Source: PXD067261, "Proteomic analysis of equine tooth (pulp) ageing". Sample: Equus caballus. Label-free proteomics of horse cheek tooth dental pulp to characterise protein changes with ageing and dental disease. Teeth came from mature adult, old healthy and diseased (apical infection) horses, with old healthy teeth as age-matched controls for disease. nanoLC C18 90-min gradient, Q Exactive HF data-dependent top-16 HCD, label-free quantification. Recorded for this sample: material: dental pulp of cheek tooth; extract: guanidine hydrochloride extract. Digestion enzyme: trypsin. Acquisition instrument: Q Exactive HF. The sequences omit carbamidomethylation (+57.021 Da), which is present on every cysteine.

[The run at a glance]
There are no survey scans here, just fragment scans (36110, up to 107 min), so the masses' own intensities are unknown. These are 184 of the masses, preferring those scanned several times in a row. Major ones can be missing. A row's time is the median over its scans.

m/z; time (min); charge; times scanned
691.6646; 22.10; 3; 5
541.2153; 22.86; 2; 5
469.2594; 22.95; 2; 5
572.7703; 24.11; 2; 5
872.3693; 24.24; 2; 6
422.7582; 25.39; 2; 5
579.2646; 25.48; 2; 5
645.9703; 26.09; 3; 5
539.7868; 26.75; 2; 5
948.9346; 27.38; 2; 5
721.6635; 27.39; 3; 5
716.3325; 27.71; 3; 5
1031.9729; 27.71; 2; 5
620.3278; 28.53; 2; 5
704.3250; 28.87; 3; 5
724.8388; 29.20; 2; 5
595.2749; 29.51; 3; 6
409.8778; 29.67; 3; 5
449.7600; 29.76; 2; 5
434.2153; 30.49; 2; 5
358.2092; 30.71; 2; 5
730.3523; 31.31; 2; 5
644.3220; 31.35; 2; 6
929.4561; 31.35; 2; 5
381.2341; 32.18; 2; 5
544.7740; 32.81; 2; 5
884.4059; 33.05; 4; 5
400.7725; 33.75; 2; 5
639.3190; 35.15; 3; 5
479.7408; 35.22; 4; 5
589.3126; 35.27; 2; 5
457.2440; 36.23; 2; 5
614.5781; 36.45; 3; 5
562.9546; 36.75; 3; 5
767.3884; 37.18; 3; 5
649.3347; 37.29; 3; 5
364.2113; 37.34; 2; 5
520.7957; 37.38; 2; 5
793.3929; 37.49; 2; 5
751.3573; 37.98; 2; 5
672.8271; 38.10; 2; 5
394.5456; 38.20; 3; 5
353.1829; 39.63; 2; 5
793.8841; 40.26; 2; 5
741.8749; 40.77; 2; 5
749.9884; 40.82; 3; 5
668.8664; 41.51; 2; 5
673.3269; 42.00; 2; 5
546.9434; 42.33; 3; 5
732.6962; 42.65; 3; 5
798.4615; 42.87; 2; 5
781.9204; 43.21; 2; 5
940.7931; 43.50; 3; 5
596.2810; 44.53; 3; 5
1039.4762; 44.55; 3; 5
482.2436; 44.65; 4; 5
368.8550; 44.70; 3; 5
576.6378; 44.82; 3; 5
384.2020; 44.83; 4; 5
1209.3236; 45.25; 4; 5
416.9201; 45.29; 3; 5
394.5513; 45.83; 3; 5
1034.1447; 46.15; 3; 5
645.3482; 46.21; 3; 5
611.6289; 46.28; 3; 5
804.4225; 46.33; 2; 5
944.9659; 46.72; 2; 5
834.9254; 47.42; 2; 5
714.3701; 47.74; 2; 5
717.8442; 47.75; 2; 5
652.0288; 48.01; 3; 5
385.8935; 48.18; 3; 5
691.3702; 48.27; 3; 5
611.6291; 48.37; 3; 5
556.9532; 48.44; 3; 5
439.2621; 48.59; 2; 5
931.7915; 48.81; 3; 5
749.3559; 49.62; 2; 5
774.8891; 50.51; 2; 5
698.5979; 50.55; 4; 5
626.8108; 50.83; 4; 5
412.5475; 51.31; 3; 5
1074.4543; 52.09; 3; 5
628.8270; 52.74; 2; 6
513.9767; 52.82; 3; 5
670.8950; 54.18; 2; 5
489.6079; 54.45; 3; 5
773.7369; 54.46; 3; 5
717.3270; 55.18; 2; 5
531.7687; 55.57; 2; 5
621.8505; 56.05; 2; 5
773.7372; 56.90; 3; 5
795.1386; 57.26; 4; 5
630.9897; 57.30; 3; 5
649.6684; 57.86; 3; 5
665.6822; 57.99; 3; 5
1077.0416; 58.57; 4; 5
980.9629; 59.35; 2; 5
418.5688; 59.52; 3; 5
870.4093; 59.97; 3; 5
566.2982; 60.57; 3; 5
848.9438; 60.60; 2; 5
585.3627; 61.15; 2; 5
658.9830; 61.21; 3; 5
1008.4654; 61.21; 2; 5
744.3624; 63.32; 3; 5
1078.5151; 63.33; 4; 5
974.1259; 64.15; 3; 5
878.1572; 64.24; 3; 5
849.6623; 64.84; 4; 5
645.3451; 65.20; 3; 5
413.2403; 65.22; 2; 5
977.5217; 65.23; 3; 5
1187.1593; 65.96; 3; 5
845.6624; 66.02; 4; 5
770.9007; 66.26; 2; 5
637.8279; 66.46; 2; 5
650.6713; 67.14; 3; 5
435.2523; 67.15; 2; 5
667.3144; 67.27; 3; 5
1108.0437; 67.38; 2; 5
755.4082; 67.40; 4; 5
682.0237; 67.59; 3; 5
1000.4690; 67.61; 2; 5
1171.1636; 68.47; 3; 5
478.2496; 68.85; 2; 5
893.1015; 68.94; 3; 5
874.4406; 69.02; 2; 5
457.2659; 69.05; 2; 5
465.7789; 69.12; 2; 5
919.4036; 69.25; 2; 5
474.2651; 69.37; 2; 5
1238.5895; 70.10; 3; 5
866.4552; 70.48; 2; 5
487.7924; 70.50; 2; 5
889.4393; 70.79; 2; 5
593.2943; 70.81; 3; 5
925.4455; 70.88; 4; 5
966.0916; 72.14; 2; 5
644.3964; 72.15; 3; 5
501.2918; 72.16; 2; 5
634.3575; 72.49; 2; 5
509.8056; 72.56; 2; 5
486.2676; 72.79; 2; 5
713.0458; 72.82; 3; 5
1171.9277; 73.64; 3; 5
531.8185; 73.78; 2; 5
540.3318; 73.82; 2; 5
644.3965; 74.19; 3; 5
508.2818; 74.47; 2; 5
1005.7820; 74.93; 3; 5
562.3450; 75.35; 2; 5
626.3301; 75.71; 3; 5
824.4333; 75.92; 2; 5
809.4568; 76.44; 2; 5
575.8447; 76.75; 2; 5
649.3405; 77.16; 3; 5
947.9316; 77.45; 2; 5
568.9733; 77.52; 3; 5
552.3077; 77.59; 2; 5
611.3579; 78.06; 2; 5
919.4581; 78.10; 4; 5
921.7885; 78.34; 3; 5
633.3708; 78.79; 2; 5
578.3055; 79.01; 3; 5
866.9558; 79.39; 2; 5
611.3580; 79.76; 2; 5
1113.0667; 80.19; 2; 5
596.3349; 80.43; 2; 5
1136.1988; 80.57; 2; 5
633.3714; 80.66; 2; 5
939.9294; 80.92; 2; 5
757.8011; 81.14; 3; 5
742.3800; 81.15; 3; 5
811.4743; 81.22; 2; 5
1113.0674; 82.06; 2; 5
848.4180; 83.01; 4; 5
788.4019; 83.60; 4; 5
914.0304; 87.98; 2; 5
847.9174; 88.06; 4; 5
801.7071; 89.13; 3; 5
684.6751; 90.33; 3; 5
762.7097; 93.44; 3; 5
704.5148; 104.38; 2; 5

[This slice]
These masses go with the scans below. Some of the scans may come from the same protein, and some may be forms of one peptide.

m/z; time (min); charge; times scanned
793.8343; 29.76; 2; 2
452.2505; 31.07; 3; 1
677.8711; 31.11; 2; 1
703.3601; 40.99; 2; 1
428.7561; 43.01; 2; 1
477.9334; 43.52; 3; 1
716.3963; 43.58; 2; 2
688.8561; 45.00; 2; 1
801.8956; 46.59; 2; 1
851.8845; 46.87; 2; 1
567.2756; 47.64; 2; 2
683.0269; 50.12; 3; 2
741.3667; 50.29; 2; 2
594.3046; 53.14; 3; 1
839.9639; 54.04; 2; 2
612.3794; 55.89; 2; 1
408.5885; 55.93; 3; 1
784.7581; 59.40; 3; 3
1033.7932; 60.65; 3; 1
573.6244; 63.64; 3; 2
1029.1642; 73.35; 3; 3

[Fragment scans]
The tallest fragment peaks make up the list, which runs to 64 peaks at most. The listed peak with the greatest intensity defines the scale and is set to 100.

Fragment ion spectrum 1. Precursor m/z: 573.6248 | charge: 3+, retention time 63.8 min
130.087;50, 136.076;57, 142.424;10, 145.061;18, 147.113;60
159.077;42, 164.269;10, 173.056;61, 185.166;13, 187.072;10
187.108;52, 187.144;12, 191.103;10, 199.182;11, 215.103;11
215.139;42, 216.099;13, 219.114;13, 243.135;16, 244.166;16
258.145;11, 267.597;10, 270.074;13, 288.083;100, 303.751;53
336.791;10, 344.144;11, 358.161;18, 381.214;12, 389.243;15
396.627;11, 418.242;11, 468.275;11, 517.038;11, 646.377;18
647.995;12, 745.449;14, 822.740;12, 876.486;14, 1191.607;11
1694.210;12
Best candidate: DGDVIEDVMVKELEK
Reliability: 0.99
Source protein: Endonuclease domain containing 1 (ENDOD1, F6RVV9)
Peak labels:
130.09 → y1-NH3
145.06 → a2
147.11 → y1
173.06 → b2
187.11 → DV-CO internal
215.10 → DV internal
215.14 → IE-CO internal
243.14 → IE internal
258.15 → y2-H2O
270.07 → b3-H2O
288.08 → b3
344.14 → EDV internal
358.16 → IED internal
389.24 → y3
646.38 → y5
745.45 → y6
876.49 → y7

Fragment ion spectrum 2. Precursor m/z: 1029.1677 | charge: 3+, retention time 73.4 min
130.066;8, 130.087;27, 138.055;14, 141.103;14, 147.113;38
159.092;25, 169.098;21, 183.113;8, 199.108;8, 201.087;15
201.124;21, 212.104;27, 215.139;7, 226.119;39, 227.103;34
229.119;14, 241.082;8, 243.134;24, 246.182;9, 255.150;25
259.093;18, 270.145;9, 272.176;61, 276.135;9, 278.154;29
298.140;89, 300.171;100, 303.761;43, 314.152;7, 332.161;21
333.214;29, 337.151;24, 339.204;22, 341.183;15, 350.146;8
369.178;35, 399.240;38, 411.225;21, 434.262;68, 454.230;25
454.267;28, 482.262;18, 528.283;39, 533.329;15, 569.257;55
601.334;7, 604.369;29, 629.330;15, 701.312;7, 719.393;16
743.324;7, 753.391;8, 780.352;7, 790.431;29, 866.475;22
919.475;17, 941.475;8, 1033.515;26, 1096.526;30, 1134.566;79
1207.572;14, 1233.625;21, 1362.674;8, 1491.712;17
Best candidate: WLVEPQIDDPNSSLEEVTNEADAVTSVK
Reliability: 0.99
Source protein: Endonuclease domain containing 1 (ENDOD1, F6RVV9)
Peak labels:
130.09 → y1-NH3
147.11 → y1
159.09 → immonium W
183.11 → SL-H2O internal
199.11 → EP-CO internal
201.09 → EA internal
201.12 → SL internal
212.10 → PN internal
215.14 → LE-CO internal
226.12 → PQ internal
227.10 → EP internal
229.12 → VE internal
241.08 → EE-H2O internal
243.13 → LE internal
246.18 → y2
259.09 → EE internal
272.18 → a2
300.17 → b2
333.21 → y3
339.20 → PQI internal
399.24 → b3
434.26 → y4
454.23 → VEPQ internal
528.28 → b4
533.33 → y5
569.26 → PQIDD internal
604.37 → y6
719.39 → y7
753.39 → b6
790.43 → y8
866.48 → b7
919.48 → y9
1033.52 → y10
1096.53 → b9
1134.57 → y11
1233.63 → y12
1362.67 → y13
1491.71 → y14
Probably mixed in: APEALFQPSFLGM(ox)ESSGIHETTFNSIMK [z=3] - b2 169.10, y2 278.15, b3 298.14, b4 369.18, b5 482.26, b6 629.33, b9 941.48, y10 1207.57

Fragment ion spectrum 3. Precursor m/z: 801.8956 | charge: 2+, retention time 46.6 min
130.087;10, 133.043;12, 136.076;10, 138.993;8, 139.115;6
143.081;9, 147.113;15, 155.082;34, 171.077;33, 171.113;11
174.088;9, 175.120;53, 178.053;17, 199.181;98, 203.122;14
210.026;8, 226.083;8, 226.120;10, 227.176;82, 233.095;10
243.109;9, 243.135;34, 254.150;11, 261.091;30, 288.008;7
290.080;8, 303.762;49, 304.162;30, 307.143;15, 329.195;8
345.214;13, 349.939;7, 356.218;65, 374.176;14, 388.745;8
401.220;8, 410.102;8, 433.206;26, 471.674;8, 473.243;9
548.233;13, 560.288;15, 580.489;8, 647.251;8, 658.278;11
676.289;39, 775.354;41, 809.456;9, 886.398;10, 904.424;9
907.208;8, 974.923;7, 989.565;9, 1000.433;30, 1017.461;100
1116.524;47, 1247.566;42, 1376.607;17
Best candidate: ILEMVNQVQDEER
Reliability: 0.99
Source protein: Endonuclease domain containing 1 (ENDOD1, F6RVV9)
Peak labels:
175.12 → y1
199.18 → a2
227.18 → b2
233.10 → EM-CO internal
243.11 → NQ internal
243.14 → LE internal
261.09 → EM internal
304.16 → y2
356.22 → b3
374.18 → LEM internal
433.21 → y3
473.24 → LEMV internal
548.23 → y4
658.28 → y5-H2O
676.29 → y5
775.35 → y6
886.40 → y7-NH3
1000.43 → y8-NH3
1017.46 → y8
1116.52 → y9
1247.57 → y10
1376.61 → y11

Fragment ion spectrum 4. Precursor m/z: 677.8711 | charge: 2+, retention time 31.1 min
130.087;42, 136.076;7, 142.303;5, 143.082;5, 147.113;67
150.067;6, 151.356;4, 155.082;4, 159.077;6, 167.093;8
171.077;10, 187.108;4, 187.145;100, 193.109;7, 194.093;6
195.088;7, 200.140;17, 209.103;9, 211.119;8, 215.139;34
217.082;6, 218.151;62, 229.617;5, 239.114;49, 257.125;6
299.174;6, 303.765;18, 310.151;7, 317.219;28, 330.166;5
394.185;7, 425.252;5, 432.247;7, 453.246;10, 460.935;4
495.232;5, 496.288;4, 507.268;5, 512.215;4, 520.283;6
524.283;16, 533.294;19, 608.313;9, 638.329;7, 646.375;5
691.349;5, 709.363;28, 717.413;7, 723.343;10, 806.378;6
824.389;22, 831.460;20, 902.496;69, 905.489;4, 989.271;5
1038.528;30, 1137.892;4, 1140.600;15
Best candidate: TITHANALTDVAK
Reliability: 0.99
Source protein: Anion exchange protein (SLC4A1, Q2Z1P9)
Peak labels:
130.09 → y1-NH3
147.11 → y1
187.15 → a2
200.14 → y2-H2O
209.10 → HA internal
211.12 → TH-CO internal
215.14 → b2
217.08 → TD internal
218.15 → y2
239.11 → TH internal
257.13 → ANA internal
299.17 → NAL internal
310.15 → THA internal
317.22 → y3
330.17 → LTD internal
394.19 → HANA internal
425.25 → a4
432.25 → y4
453.25 → b4
496.29 → a5
520.28 → y10^2+
524.28 → b5
533.29 → y5
638.33 → b6
646.38 → y6
691.35 → b7-H2O
709.36 → b7
717.41 → y7
831.46 → y8
902.50 → y9
905.49 → b9-H2O
1038.53 → b10
1140.60 → y11

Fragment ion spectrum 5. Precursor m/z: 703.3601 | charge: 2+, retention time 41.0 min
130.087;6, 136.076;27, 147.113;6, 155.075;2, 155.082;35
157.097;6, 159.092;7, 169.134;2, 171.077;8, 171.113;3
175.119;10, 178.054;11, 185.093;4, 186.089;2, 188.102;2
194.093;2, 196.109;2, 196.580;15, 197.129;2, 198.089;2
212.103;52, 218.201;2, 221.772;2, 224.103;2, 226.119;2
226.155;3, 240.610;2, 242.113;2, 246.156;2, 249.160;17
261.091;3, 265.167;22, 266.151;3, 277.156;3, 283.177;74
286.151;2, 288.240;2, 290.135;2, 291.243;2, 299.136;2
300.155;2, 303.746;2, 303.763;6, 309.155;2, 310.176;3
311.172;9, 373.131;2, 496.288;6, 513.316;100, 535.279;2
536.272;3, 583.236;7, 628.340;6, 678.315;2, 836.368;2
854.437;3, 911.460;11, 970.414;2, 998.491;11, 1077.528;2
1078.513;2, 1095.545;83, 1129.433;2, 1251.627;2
Best candidate: GPGVPSGPEDPLQR
Reliability: 0.99
Source protein: Anion exchange protein (SLC4A1, Q2Z1P9)
Peak labels:
155.08 → b2
157.10 → GV internal
169.13 → VP-CO internal
175.12 → y1
185.09 → PS internal
194.09 → b3-H2O
197.13 → VP internal
212.10 → b3
224.10 → PSG-H2O internal
242.11 → PSG internal
283.18 → a4
286.15 → y2-NH3
311.17 → b4
496.29 → y4-NH3
513.32 → y4
583.24 → PSGPED internal
628.34 → y5
854.44 → y7
911.46 → y8
998.49 → y9
1077.53 → y10-H2O
1078.51 → y10-NH3
1095.55 → y10
1251.63 → y12

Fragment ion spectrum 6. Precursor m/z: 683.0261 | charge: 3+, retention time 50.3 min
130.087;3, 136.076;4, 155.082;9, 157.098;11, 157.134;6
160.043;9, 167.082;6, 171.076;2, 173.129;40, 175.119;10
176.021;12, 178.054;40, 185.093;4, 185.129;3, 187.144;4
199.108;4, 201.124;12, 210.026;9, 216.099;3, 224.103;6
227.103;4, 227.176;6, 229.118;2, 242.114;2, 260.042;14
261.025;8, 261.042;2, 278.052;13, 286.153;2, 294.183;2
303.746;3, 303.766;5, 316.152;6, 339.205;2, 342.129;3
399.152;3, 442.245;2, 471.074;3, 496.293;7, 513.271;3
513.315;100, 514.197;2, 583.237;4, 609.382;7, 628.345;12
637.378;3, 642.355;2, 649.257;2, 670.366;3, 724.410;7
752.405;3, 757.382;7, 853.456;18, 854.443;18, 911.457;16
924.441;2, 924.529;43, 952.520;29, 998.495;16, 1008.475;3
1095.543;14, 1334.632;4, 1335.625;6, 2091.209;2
Compared with scan 5, this peptide measures about 641.35 Da heavier. Shared peaks include that scan's y1, y4, y5, y7, y8, y9 and y10. Shifted by that mass: that scan's b3 to 853.46 (b9 here), b4 to 952.52 (b10 here).
Best candidate: SLDLGRGPGVPSGPEDPLQR
Reliability: 0.99
Source protein: Anion exchange protein (SLC4A1, Q2Z1P9)
Peak labels:
155.08 → GP internal
157.10 → GV internal
167.08 → PS-H2O internal
173.13 → a2
175.12 → y1
185.09 → PS internal
199.11 → PE-CO internal
201.12 → b2
224.10 → PSG-H2O internal
227.10 → PE internal
229.12 → LD internal
242.11 → PSG internal
286.15 → y2-NH3
316.15 → b3
339.21 → PLQ internal
342.13 → PED internal
399.15 → GPED internal
442.25 → DLGR internal
496.29 → y4-NH3
513.32 → y4
583.24 → PSGPED internal
628.35 → y5
642.36 → b6
757.38 → y6
853.46 → b9
854.44 → y7
911.46 → y8
924.53 → a10
952.52 → b10
998.50 → y9
1095.54 → y10

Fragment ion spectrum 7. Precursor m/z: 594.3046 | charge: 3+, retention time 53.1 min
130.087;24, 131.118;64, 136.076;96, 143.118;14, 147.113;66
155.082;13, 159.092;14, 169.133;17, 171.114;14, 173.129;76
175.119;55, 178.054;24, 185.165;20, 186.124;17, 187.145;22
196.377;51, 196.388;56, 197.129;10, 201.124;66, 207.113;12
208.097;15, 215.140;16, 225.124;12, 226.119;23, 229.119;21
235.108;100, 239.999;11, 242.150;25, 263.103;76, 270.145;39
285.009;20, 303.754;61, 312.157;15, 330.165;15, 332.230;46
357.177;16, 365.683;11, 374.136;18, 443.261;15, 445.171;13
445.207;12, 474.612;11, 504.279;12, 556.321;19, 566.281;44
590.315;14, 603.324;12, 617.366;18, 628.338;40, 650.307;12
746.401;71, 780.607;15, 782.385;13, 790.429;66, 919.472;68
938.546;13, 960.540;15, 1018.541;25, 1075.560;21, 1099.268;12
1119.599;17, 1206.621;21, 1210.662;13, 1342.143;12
Best candidate: LQDFASTVESLEEGKK
Reliability: 0.99
Source protein: Myosin-11 (MYH11, A0A9L0RC69)
Peak labels:
130.09 → y1-NH3
147.11 → y1
225.12 → b2-NH3
242.15 → b2
332.23 → y3
357.18 → b3
443.26 → y4-H2O
590.32 → y5
790.43 → y7
919.47 → y8
1018.54 → y9
1119.60 → y10
1206.62 → y11
Probably mixed in: IDTIEIITDR [z=2] - y1 175.12, b2 229.12, b3 330.17, y4 504.28, y5 617.37, y6 746.40, y8 960.54, y9 1075.56

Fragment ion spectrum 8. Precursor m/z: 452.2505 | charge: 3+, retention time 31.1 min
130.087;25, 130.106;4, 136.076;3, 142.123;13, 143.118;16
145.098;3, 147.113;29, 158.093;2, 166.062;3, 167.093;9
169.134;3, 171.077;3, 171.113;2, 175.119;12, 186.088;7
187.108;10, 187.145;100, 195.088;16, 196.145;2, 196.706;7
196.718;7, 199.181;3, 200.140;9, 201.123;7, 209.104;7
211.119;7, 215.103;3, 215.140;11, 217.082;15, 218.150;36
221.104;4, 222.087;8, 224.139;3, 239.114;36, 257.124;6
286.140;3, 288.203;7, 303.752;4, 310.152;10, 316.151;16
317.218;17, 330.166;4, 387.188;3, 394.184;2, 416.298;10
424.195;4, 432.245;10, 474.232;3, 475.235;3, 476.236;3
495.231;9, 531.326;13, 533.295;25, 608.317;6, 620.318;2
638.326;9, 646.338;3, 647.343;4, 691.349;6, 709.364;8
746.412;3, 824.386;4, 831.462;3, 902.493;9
The same neutral mass as scan 4, at another charge and at about the same time. Shared peaks include scan 4's b7, y1, y2, y3, y4, y5, y8 and y9.
Best candidate: TITHANALTDVAK
Reliability: 0.99
Source protein: Anion exchange protein (SLC4A1, Q2Z1P9)
Peak labels:
130.09 → y1-NH3
143.12 → VA-CO internal
147.11 → y1
158.09 → AN-CO internal
171.11 → VA internal
186.09 → AN internal
187.11 → DV-CO internal
187.15 → a2
200.14 → y2-H2O
201.12 → y2-NH3
209.10 → HA internal
211.12 → TH-CO internal
215.10 → DV internal
215.14 → b2
217.08 → TD internal
218.15 → y2
221.10 → TH-H2O internal
239.11 → TH internal
257.12 → ANA internal
286.14 → DVA internal
310.15 → THA internal
316.15 → TDV internal
317.22 → y3
330.17 → LTD internal
387.19 → TDVA internal
394.18 → HANA internal
424.20 → THAN internal
432.25 → y4
533.30 → y5
620.32 → b6-H2O
638.33 → b6
691.35 → b7-H2O
709.36 → b7
831.46 → y8
902.49 → y9

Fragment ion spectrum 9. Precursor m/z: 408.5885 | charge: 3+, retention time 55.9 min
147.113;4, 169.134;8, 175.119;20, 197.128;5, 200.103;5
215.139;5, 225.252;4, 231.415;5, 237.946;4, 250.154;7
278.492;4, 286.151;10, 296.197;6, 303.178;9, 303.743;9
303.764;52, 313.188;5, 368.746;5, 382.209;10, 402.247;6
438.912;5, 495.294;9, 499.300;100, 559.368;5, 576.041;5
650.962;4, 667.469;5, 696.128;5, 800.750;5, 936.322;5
Best candidate: QALLSLVPVQR
Reliability: 0.99
Source protein: Anion exchange protein (SLC4A1, Q2Z1P9)
Peak labels:
169.13 → VP-CO internal
175.12 → y1
197.13 → VP internal
200.10 → b2
250.15 → y4^2+
286.15 → y2-NH3
296.20 → VPV internal
303.18 → y2
313.19 → b3
402.25 → y3
495.29 → b5-H2O
499.30 → y4

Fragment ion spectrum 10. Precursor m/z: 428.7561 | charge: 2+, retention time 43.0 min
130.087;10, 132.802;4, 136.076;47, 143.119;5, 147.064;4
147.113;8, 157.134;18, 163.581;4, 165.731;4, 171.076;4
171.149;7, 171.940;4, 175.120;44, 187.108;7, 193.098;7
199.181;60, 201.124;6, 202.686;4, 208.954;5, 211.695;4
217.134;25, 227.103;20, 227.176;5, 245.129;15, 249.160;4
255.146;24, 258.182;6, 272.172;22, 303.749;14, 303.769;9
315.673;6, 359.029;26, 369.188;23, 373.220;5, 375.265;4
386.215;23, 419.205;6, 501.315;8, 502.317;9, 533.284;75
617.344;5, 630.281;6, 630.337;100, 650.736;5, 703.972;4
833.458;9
Best candidate: LLPFNPR
Reliability: 0.99
Source protein: Endonuclease domain containing 1 (ENDOD1, F6RVV9)
Peak labels:
175.12 → y1
199.18 → a2
217.13 → PF-CO internal
227.18 → b2
245.13 → PF internal
255.15 → y2-NH3
272.17 → y2
315.67 → y5^2+
369.19 → y3-NH3
386.22 → y3
533.28 → y4
630.34 → y5

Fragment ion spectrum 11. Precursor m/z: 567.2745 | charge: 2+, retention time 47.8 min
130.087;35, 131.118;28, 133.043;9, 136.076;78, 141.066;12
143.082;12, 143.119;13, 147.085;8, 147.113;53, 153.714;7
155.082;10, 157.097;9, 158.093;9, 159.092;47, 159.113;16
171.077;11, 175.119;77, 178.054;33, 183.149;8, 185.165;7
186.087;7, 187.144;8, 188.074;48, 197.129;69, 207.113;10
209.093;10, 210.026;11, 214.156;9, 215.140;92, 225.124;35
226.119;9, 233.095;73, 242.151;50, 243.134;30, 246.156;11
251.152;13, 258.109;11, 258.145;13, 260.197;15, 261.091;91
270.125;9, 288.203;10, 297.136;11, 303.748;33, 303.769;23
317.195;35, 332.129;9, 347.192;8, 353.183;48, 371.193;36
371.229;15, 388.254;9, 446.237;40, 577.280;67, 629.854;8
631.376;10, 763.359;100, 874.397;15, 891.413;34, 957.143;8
Best candidate: ELQWMEAAR
Reliability: 0.99
Source protein: Anion exchange protein (SLC4A1, Q2Z1P9)
Peak labels:
143.08 → AA internal
158.09 → y1-NH3
159.09 → immonium W
175.12 → y1
214.16 → LQ-CO internal
215.14 → a2
225.12 → b2-H2O
233.10 → ME-CO internal
242.15 → LQ internal
243.13 → b2
246.16 → y2
261.09 → ME internal
317.20 → y3
332.13 → MEA internal
353.18 → b3-H2O
371.19 → b3
446.24 → y4
577.28 → y5
763.36 → y6
874.40 → y7-NH3
891.41 → y7

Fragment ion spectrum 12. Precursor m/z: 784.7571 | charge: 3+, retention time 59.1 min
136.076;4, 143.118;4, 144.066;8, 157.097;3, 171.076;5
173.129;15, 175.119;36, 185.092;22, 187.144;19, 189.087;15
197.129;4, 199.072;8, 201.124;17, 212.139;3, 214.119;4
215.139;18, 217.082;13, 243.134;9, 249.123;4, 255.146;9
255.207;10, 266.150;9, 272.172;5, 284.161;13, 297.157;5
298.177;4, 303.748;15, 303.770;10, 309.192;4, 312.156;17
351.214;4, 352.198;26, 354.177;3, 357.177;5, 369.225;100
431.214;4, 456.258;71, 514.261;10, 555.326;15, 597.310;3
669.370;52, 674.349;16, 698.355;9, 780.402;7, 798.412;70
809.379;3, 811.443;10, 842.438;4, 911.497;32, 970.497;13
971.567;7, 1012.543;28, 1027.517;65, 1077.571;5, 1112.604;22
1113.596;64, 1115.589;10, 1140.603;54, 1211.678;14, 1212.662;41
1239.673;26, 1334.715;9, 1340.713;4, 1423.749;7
Best candidate: DTLTSRPAQGIVTTLENVSPPR
Reliability: 0.99
Source protein: Fibronectin (FN1, Q28377)
Peak labels:
157.10 → SP-CO internal
173.13 → VT-CO internal
175.12 → y1
185.09 → SP internal
187.14 → TL-CO internal
189.09 → a2
197.13 → TL-H2O internal
199.07 → b2-H2O
201.12 → VT internal
214.12 → NV internal
215.14 → TL internal
217.08 → b2
243.13 → LE internal
255.15 → y2-NH3
266.15 → VSP-H2O internal
272.17 → y2
284.16 → VSP internal
297.16 → PAQ internal
312.16 → b3-H2O
351.21 → y3-H2O
352.20 → y3-NH3
354.18 → PAQG internal
357.18 → LEN internal
369.23 → y3
431.21 → b4
456.26 → y4
514.26 → b10^2+
555.33 → y5
669.37 → y6
674.35 → b6
780.40 → y7-H2O
798.41 → y7
842.44 → b8
911.50 → y8
970.50 → b9
1012.54 → y9
1027.52 → b10
1112.60 → a11
1113.60 → y10
1140.60 → b11
1211.68 → a12
1212.66 → y11
1239.67 → b12
1340.71 → b13
1423.75 → b14-H2O

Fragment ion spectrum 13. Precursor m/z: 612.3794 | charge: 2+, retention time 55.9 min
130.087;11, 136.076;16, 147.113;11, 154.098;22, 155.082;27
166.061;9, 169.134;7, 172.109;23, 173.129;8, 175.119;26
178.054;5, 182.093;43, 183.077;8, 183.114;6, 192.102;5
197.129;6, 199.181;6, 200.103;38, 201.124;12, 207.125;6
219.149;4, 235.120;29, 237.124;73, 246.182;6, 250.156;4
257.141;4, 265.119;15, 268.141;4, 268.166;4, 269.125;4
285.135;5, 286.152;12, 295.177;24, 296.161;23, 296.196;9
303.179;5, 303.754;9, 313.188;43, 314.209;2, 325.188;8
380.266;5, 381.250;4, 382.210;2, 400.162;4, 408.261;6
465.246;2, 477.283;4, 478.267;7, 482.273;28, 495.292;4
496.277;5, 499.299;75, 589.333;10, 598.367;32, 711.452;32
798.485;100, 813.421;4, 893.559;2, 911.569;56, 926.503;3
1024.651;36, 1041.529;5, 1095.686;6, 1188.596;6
Same neutral mass as scan 9, in a different charge state and at about the same time. Recurring here: that scan's b2, b3, y1, y2 and y4.
Best candidate: QALLSLVPVQR
Reliability: 0.99
Source protein: Anion exchange protein (SLC4A1, Q2Z1P9)
Peak labels:
169.13 → VP-CO internal
172.11 → a2
173.13 → LS-CO internal
175.12 → y1
182.09 → b2-H2O
183.08 → b2-NH3
183.11 → LS-H2O internal
197.13 → VP internal
200.10 → b2
201.12 → LS internal
286.15 → y2-NH3
295.18 → b3-H2O
296.16 → b3-NH3
296.20 → VPV internal
303.18 → y2
313.19 → b3
314.21 → LLS internal
325.19 → PVQ internal
408.26 → b4-H2O
482.27 → y4-NH3
495.29 → b5-H2O
496.28 → b5-NH3
499.30 → y4
598.37 → y5
711.45 → y6
798.49 → y7
893.56 → y8-H2O
911.57 → y8
1024.65 → y9
1095.69 → y10

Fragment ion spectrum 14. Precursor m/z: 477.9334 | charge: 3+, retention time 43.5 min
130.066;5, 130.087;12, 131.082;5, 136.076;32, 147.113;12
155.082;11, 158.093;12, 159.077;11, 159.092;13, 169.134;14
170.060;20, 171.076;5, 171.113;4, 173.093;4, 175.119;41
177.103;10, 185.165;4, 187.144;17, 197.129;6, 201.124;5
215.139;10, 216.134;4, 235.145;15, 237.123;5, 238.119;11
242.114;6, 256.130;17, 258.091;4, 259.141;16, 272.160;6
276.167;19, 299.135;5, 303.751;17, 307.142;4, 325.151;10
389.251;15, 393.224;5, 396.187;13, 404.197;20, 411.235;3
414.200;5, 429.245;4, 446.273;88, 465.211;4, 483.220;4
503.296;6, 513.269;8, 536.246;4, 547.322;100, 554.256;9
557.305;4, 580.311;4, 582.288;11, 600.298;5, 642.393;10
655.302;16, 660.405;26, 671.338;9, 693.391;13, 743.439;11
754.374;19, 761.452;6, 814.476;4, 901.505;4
Best candidate: VPGTSASATLTGLTR
Reliability: 0.99
Source protein: Fibronectin (FN1, Q28377)
Peak labels:
131.08 → GT-CO internal
155.08 → PG internal
158.09 → y1-NH3
159.08 → GT internal
169.13 → a2
171.11 → GL internal
173.09 → AT internal
175.12 → y1
187.14 → TL-CO internal
197.13 → b2
215.14 → TL internal
238.12 → PGT-H2O internal
256.13 → PGT internal
259.14 → y2-NH3
272.16 → LTG internal
276.17 → y2
389.25 → y3
414.20 → PGTSA internal
429.25 → y4-NH3
446.27 → y4
513.27 → b6
547.32 → y5
582.29 → b7-H2O
600.30 → b7
642.39 → y6-H2O
660.41 → y6
671.34 → b8
743.44 → y7-H2O
754.37 → b9-H2O
761.45 → y7
814.48 → y8-H2O
901.51 → y9-H2O

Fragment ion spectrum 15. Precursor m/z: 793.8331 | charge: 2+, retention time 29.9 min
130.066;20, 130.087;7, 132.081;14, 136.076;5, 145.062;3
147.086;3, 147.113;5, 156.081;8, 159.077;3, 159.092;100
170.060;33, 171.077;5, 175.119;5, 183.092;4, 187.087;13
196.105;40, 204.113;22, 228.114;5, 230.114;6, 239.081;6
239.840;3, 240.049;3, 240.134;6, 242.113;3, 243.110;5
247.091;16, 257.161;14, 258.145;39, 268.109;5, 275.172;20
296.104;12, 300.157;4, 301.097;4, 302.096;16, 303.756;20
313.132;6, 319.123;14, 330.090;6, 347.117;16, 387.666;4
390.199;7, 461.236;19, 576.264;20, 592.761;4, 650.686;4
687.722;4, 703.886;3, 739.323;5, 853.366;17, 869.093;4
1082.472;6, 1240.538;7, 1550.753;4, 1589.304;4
Best candidate: WCGTTQNYDADQK
Reliability: 0.99
Source protein: Fibronectin (FN1, Q28377)
Peak labels:
130.09 → y1-NH3
136.08 → immonium Y
147.11 → y1
159.08 → GT internal
159.09 → immonium W
230.11 → TQ internal
243.11 → QN internal
257.16 → y2-H2O
258.15 → y2-NH3
275.17 → y2
302.10 → DAD internal
319.12 → a2
347.12 → b2
390.20 → y3
461.24 → y4
576.26 → y5
739.32 → y6
853.37 → y7
1082.47 → y9
1240.54 → y11

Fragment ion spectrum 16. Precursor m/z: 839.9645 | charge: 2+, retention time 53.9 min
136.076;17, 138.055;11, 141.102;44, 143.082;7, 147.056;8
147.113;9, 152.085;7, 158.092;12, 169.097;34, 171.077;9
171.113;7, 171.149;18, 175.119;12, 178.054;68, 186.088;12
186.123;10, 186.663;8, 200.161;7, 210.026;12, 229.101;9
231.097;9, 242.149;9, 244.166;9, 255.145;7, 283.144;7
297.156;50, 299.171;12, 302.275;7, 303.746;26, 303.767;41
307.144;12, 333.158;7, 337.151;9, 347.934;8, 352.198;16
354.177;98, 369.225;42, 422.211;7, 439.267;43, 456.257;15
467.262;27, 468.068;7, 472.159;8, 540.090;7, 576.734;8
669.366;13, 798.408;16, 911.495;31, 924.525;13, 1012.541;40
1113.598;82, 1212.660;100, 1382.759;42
Relative to scan 12, this peptide measures about 673.34 Da lighter. Shared peaks include that scan's y3, y4, y6, y7, y8, y9, y10 and y11. Moved by the same mass: scan 12's b8 to 169.10 (b2 here), b9 to 297.16 (b3 here), b10 to 354.18 (b4 here), b11 to 467.26 (b5 here).
Best candidate: PAQGIVTTLENVSPPR
Reliability: 0.99
Source protein: Fibronectin (FN1, Q28377)
Peak labels:
141.10 → a2
158.09 → y1-NH3
169.10 → b2
171.11 → GI internal
175.12 → y1
186.09 → QG internal
255.15 → y2-NH3
297.16 → b3
299.17 → QGI internal
337.15 → b4-NH3
352.20 → y3-NH3
354.18 → b4
369.23 → y3
439.27 → a5
456.26 → y4
467.26 → b5
669.37 → y6
798.41 → y7
911.50 → y8
1012.54 → y9
1113.60 → y10
1212.66 → y11
1382.76 → y13

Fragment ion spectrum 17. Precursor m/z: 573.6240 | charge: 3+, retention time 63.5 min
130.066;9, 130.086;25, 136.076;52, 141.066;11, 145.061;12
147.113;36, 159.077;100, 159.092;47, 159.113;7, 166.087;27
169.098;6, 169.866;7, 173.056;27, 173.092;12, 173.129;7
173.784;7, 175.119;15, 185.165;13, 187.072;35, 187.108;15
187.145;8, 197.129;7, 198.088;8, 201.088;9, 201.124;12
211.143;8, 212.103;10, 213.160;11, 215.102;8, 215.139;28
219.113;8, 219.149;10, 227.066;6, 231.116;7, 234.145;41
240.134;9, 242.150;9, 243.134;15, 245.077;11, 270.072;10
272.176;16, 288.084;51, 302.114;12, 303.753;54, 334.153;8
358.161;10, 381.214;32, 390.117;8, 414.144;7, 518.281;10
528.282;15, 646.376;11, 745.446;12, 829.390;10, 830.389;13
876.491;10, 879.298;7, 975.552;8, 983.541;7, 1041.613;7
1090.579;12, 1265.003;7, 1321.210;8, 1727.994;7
The same precursor as scan 1 and at about the same time. The peaks in common include that scan's b2, b3, y1, y5, y6 and y7.
Best candidate: DGDVIEDVMVKELEK
Reliability: 0.99
Source protein: Endonuclease domain containing 1 (ENDOD1, F6RVV9)
Peak labels:
130.07 → y2-NH3^2+
130.09 → y1-NH3
145.06 → a2
147.11 → y1
173.06 → b2
270.07 → b3-H2O
288.08 → b3
358.16 → IED internal
518.28 → y4
646.38 → y5
745.45 → y6
876.49 → y7
975.55 → y8
1090.58 → y9

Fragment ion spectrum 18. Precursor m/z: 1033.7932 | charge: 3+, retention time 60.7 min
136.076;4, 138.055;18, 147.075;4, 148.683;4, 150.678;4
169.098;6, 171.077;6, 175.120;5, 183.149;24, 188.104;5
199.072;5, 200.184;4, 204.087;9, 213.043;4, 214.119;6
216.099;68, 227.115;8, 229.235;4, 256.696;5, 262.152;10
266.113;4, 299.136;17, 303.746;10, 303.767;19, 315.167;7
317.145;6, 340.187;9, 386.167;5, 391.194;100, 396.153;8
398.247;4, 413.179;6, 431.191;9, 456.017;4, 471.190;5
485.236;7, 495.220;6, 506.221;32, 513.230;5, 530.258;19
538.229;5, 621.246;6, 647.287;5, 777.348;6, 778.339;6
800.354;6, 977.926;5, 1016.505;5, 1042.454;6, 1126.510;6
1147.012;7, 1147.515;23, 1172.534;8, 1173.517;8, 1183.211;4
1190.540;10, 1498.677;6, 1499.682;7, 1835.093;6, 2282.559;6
Best candidate: TNTNVTCPIECFM(ox)PLDVQADRDDSRE
Reliability: 0.90
Source protein: a variant or close relative of Fibronectin (FN1, Q28377)
Peak labels:
188.10 → a2
199.07 → b2-NH3
214.12 → NV internal
216.10 → b2
299.14 → b3-H2O
315.17 → TNV internal
317.15 → b3
340.19 → PIE internal
391.19 → y3
413.18 → b4-H2O
431.19 → b4
506.22 → y4
513.23 → b5-NH3
530.26 → b5
621.25 → y5
647.29 → PIECF internal
777.35 → y6
1172.53 → y10-H2O
1173.52 → y10-NH3
1190.54 → y10
1498.68 → y13-NH3
1499.68 → y13-NH3 13C

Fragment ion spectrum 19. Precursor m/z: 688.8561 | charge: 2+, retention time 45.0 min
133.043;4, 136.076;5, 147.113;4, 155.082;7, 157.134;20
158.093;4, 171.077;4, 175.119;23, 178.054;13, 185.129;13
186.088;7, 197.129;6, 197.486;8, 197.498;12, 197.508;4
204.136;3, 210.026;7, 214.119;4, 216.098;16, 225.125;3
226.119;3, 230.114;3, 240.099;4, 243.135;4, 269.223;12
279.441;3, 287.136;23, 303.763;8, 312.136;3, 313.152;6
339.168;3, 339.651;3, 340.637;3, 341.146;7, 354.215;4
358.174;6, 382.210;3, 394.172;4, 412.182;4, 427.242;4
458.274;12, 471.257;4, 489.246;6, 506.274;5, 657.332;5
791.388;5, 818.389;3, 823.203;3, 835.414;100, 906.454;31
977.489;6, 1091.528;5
Best candidate: ALTNAAPMTPSFR
Reliability: 0.99
Source protein: Endonuclease domain containing 1 (ENDOD1, F6RVV9)
Peak labels:
157.13 → a2
158.09 → y1-NH3
175.12 → y1
185.13 → b2
186.09 → NA internal
216.10 → TN internal
287.14 → TNA internal
358.17 → TNAA internal
382.21 → b4-H2O
471.26 → b5
489.25 → y9^2+
506.27 → y4
818.39 → y7-NH3
835.41 → y7
906.45 → y8
977.49 → y9
1091.53 → y10

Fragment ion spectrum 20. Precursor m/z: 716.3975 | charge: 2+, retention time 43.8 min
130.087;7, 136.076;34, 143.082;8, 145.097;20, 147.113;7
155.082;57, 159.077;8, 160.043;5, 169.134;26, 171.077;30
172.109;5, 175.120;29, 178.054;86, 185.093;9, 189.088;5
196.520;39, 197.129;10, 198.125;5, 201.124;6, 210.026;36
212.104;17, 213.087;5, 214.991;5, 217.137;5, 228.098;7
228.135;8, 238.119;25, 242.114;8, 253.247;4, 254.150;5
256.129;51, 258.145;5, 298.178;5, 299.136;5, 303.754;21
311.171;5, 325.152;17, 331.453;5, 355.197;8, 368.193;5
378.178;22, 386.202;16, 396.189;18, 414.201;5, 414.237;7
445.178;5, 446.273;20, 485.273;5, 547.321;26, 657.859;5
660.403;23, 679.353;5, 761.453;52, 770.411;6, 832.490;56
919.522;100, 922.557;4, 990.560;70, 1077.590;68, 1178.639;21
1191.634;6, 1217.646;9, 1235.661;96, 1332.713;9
The same neutral mass as scan 14, at another charge and at about the same time. The peaks in common include that scan's b2, y1, y4, y5, y6 and y7.
Best candidate: VPGTSASATLTGLTR
Reliability: 0.99
Source protein: Fibronectin (FN1, Q28377)
Peak labels:
155.08 → PG internal
159.08 → GT internal
169.13 → a2
171.08 → TS-H2O internal
175.12 → y1
189.09 → TS internal
197.13 → b2
238.12 → PGT-H2O internal
254.15 → b3
256.13 → PGT internal
355.20 → b4
414.20 → PGTSA internal
446.27 → y4
547.32 → y5
657.86 → y14-H2O^2+
660.40 → y6
761.45 → y7
832.49 → y8
919.52 → y9
990.56 → y10
1077.59 → y11
1178.64 → y12
1217.65 → y13-H2O
1235.66 → y13
1332.71 → y14

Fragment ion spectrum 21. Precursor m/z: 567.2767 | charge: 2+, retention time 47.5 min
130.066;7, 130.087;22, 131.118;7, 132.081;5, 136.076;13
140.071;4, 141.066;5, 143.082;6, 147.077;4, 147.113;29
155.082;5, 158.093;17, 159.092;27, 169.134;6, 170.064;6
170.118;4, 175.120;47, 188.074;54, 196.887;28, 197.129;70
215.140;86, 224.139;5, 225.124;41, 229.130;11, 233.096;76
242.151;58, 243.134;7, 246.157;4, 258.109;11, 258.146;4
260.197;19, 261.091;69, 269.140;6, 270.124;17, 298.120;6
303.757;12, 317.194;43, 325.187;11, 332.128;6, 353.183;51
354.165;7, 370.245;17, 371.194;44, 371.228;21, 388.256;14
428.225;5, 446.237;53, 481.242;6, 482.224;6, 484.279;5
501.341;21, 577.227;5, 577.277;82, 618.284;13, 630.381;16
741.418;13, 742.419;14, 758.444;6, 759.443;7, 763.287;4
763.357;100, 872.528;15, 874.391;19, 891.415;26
Same precursor as scan 11 and at about the same time. The peaks in common include scan 11's b3, y1, y2, y3, y4, y5, y6 and y7.
Best candidate: ELQWMEAAR
Reliability: 0.99
Source protein: Anion exchange protein (SLC4A1, Q2Z1P9)
Peak labels:
143.08 → AA internal
158.09 → y1-NH3
159.09 → immonium W
175.12 → y1
215.14 → a2
225.12 → b2-H2O
229.13 → y2-NH3
242.15 → LQ internal
243.13 → b2
246.16 → y2
317.19 → y3
332.13 → MEA internal
353.18 → b3-H2O
354.17 → b3-NH3
371.19 → b3
428.23 → y4-H2O
446.24 → y4
577.28 → y5
763.36 → y6
874.39 → y7-NH3
891.42 → y7
Probably mixed in: MELQEIQLK [z=2] - y1 147.11, y2 260.20, b2 261.09, y3 388.26, y4 501.34, y5 630.38, y6 758.44

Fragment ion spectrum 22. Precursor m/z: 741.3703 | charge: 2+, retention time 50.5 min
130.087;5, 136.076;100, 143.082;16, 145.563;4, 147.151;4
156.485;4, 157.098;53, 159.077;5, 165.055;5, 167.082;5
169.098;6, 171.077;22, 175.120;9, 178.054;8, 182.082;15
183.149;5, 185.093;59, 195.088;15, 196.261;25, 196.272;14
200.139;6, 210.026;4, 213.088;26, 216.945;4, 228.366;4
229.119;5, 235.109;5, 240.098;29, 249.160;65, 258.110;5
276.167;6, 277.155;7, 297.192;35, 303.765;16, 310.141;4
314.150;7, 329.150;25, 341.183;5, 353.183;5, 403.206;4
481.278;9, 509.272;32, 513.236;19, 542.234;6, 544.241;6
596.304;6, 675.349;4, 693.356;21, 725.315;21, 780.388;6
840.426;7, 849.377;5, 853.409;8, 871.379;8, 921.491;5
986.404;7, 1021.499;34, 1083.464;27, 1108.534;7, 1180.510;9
Best candidate: YLPSPAKPDPSFY
Reliability: 0.99
Source protein: Anion exchange protein (SLC4A1, Q2Z1P9)
Peak labels:
136.08 → immonium Y
182.08 → y1
249.16 → a2
277.16 → b2
297.19 → PAK internal
310.14 → PDP internal
329.15 → y2
341.18 → KPD internal
353.18 → PSPA internal
481.28 → PSPAK internal
509.27 → PAKPD internal
513.24 → y4
544.24 → PDPSF internal
725.32 → y6
853.41 → y7
1021.50 → y9
1108.53 → y10

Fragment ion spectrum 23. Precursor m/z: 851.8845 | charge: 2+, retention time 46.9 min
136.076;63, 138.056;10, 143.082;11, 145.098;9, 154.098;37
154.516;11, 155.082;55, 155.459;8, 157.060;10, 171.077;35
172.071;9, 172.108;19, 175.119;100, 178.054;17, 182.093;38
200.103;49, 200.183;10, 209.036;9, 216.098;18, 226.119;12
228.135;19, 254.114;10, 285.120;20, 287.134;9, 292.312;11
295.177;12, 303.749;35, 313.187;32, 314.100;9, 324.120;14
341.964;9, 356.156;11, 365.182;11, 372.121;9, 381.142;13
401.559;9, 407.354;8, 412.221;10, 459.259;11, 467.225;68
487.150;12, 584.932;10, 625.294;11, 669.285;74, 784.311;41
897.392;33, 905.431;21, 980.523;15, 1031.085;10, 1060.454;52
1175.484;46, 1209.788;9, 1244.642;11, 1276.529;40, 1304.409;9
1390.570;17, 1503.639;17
Best candidate: QALNTDYLDSDYER
Reliability: 0.99
Source protein: Endonuclease domain containing 1 (ENDOD1, F6RVV9)
Peak labels:
136.08 → immonium Y
172.11 → a2
175.12 → y1
182.09 → b2-H2O
200.10 → b2
216.10 → NT internal
228.14 → LN internal
287.13 → y2-NH3
295.18 → b3-H2O
313.19 → b3
467.23 → y3
625.29 → b6-H2O
669.29 → y5
784.31 → y6
897.39 → y7
1060.45 → y8
1175.48 → y9
1276.53 → y10
1390.57 → y11
1503.64 → y12

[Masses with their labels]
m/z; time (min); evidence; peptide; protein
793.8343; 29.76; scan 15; WCGTTQNYDADQK; FN1
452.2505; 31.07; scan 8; TITHANALTDVAK; SLC4A1
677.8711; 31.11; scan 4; TITHANALTDVAK; SLC4A1
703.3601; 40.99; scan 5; GPGVPSGPEDPLQR; SLC4A1
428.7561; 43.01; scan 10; LLPFNPR; ENDOD1
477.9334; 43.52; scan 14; VPGTSASATLTGLTR; FN1
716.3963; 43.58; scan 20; VPGTSASATLTGLTR; FN1
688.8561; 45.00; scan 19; ALTNAAPMTPSFR; ENDOD1
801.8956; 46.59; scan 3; ILEMVNQVQDEER; ENDOD1
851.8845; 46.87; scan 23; QALNTDYLDSDYER; ENDOD1
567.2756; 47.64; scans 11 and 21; ELQWMEAAR; SLC4A1
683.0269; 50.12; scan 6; SLDLGRGPGVPSGPEDPLQR; SLC4A1
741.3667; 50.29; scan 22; YLPSPAKPDPSFY; SLC4A1
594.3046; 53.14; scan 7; LQDFASTVESLEEGKK; MYH11
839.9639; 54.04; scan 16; PAQGIVTTLENVSPPR; FN1
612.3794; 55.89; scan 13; QALLSLVPVQR; SLC4A1
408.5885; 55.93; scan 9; QALLSLVPVQR; SLC4A1
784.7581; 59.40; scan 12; DTLTSRPAQGIVTTLENVSPPR; FN1
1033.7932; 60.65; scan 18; TNTNVTCPIECFM(ox)PLDVQADRDDSRE; a variant or close relative of FN1
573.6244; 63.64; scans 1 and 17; DGDVIEDVMVKELEK; ENDOD1
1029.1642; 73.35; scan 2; WLVEPQIDDPNSSLEEVTNEADAVTSVK; ENDOD1

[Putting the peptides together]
- Scans 1, 2, 3, 10, 17, 19 and 23: 6 peptides of Endonuclease domain containing 1 (ENDOD1, F6RVV9). These scans cover residues 95-122, 128-141, 159-171, 242-263 and 282-294 of its 500 residues.
- Scans 4, 5, 6, 8, 9, 11, 13, 21 and 22: 6 peptides of Anion exchange protein (SLC4A1, Q2Z1P9). These scans cover residues 88-96, 347-357, 364-376, 378-397 and 754-766 of its 934 residues.
- Scans 12, 14, 15, 16, 18 and 20: 5 peptides of Fibronectin (FN1, Q28377) or of its close relatives.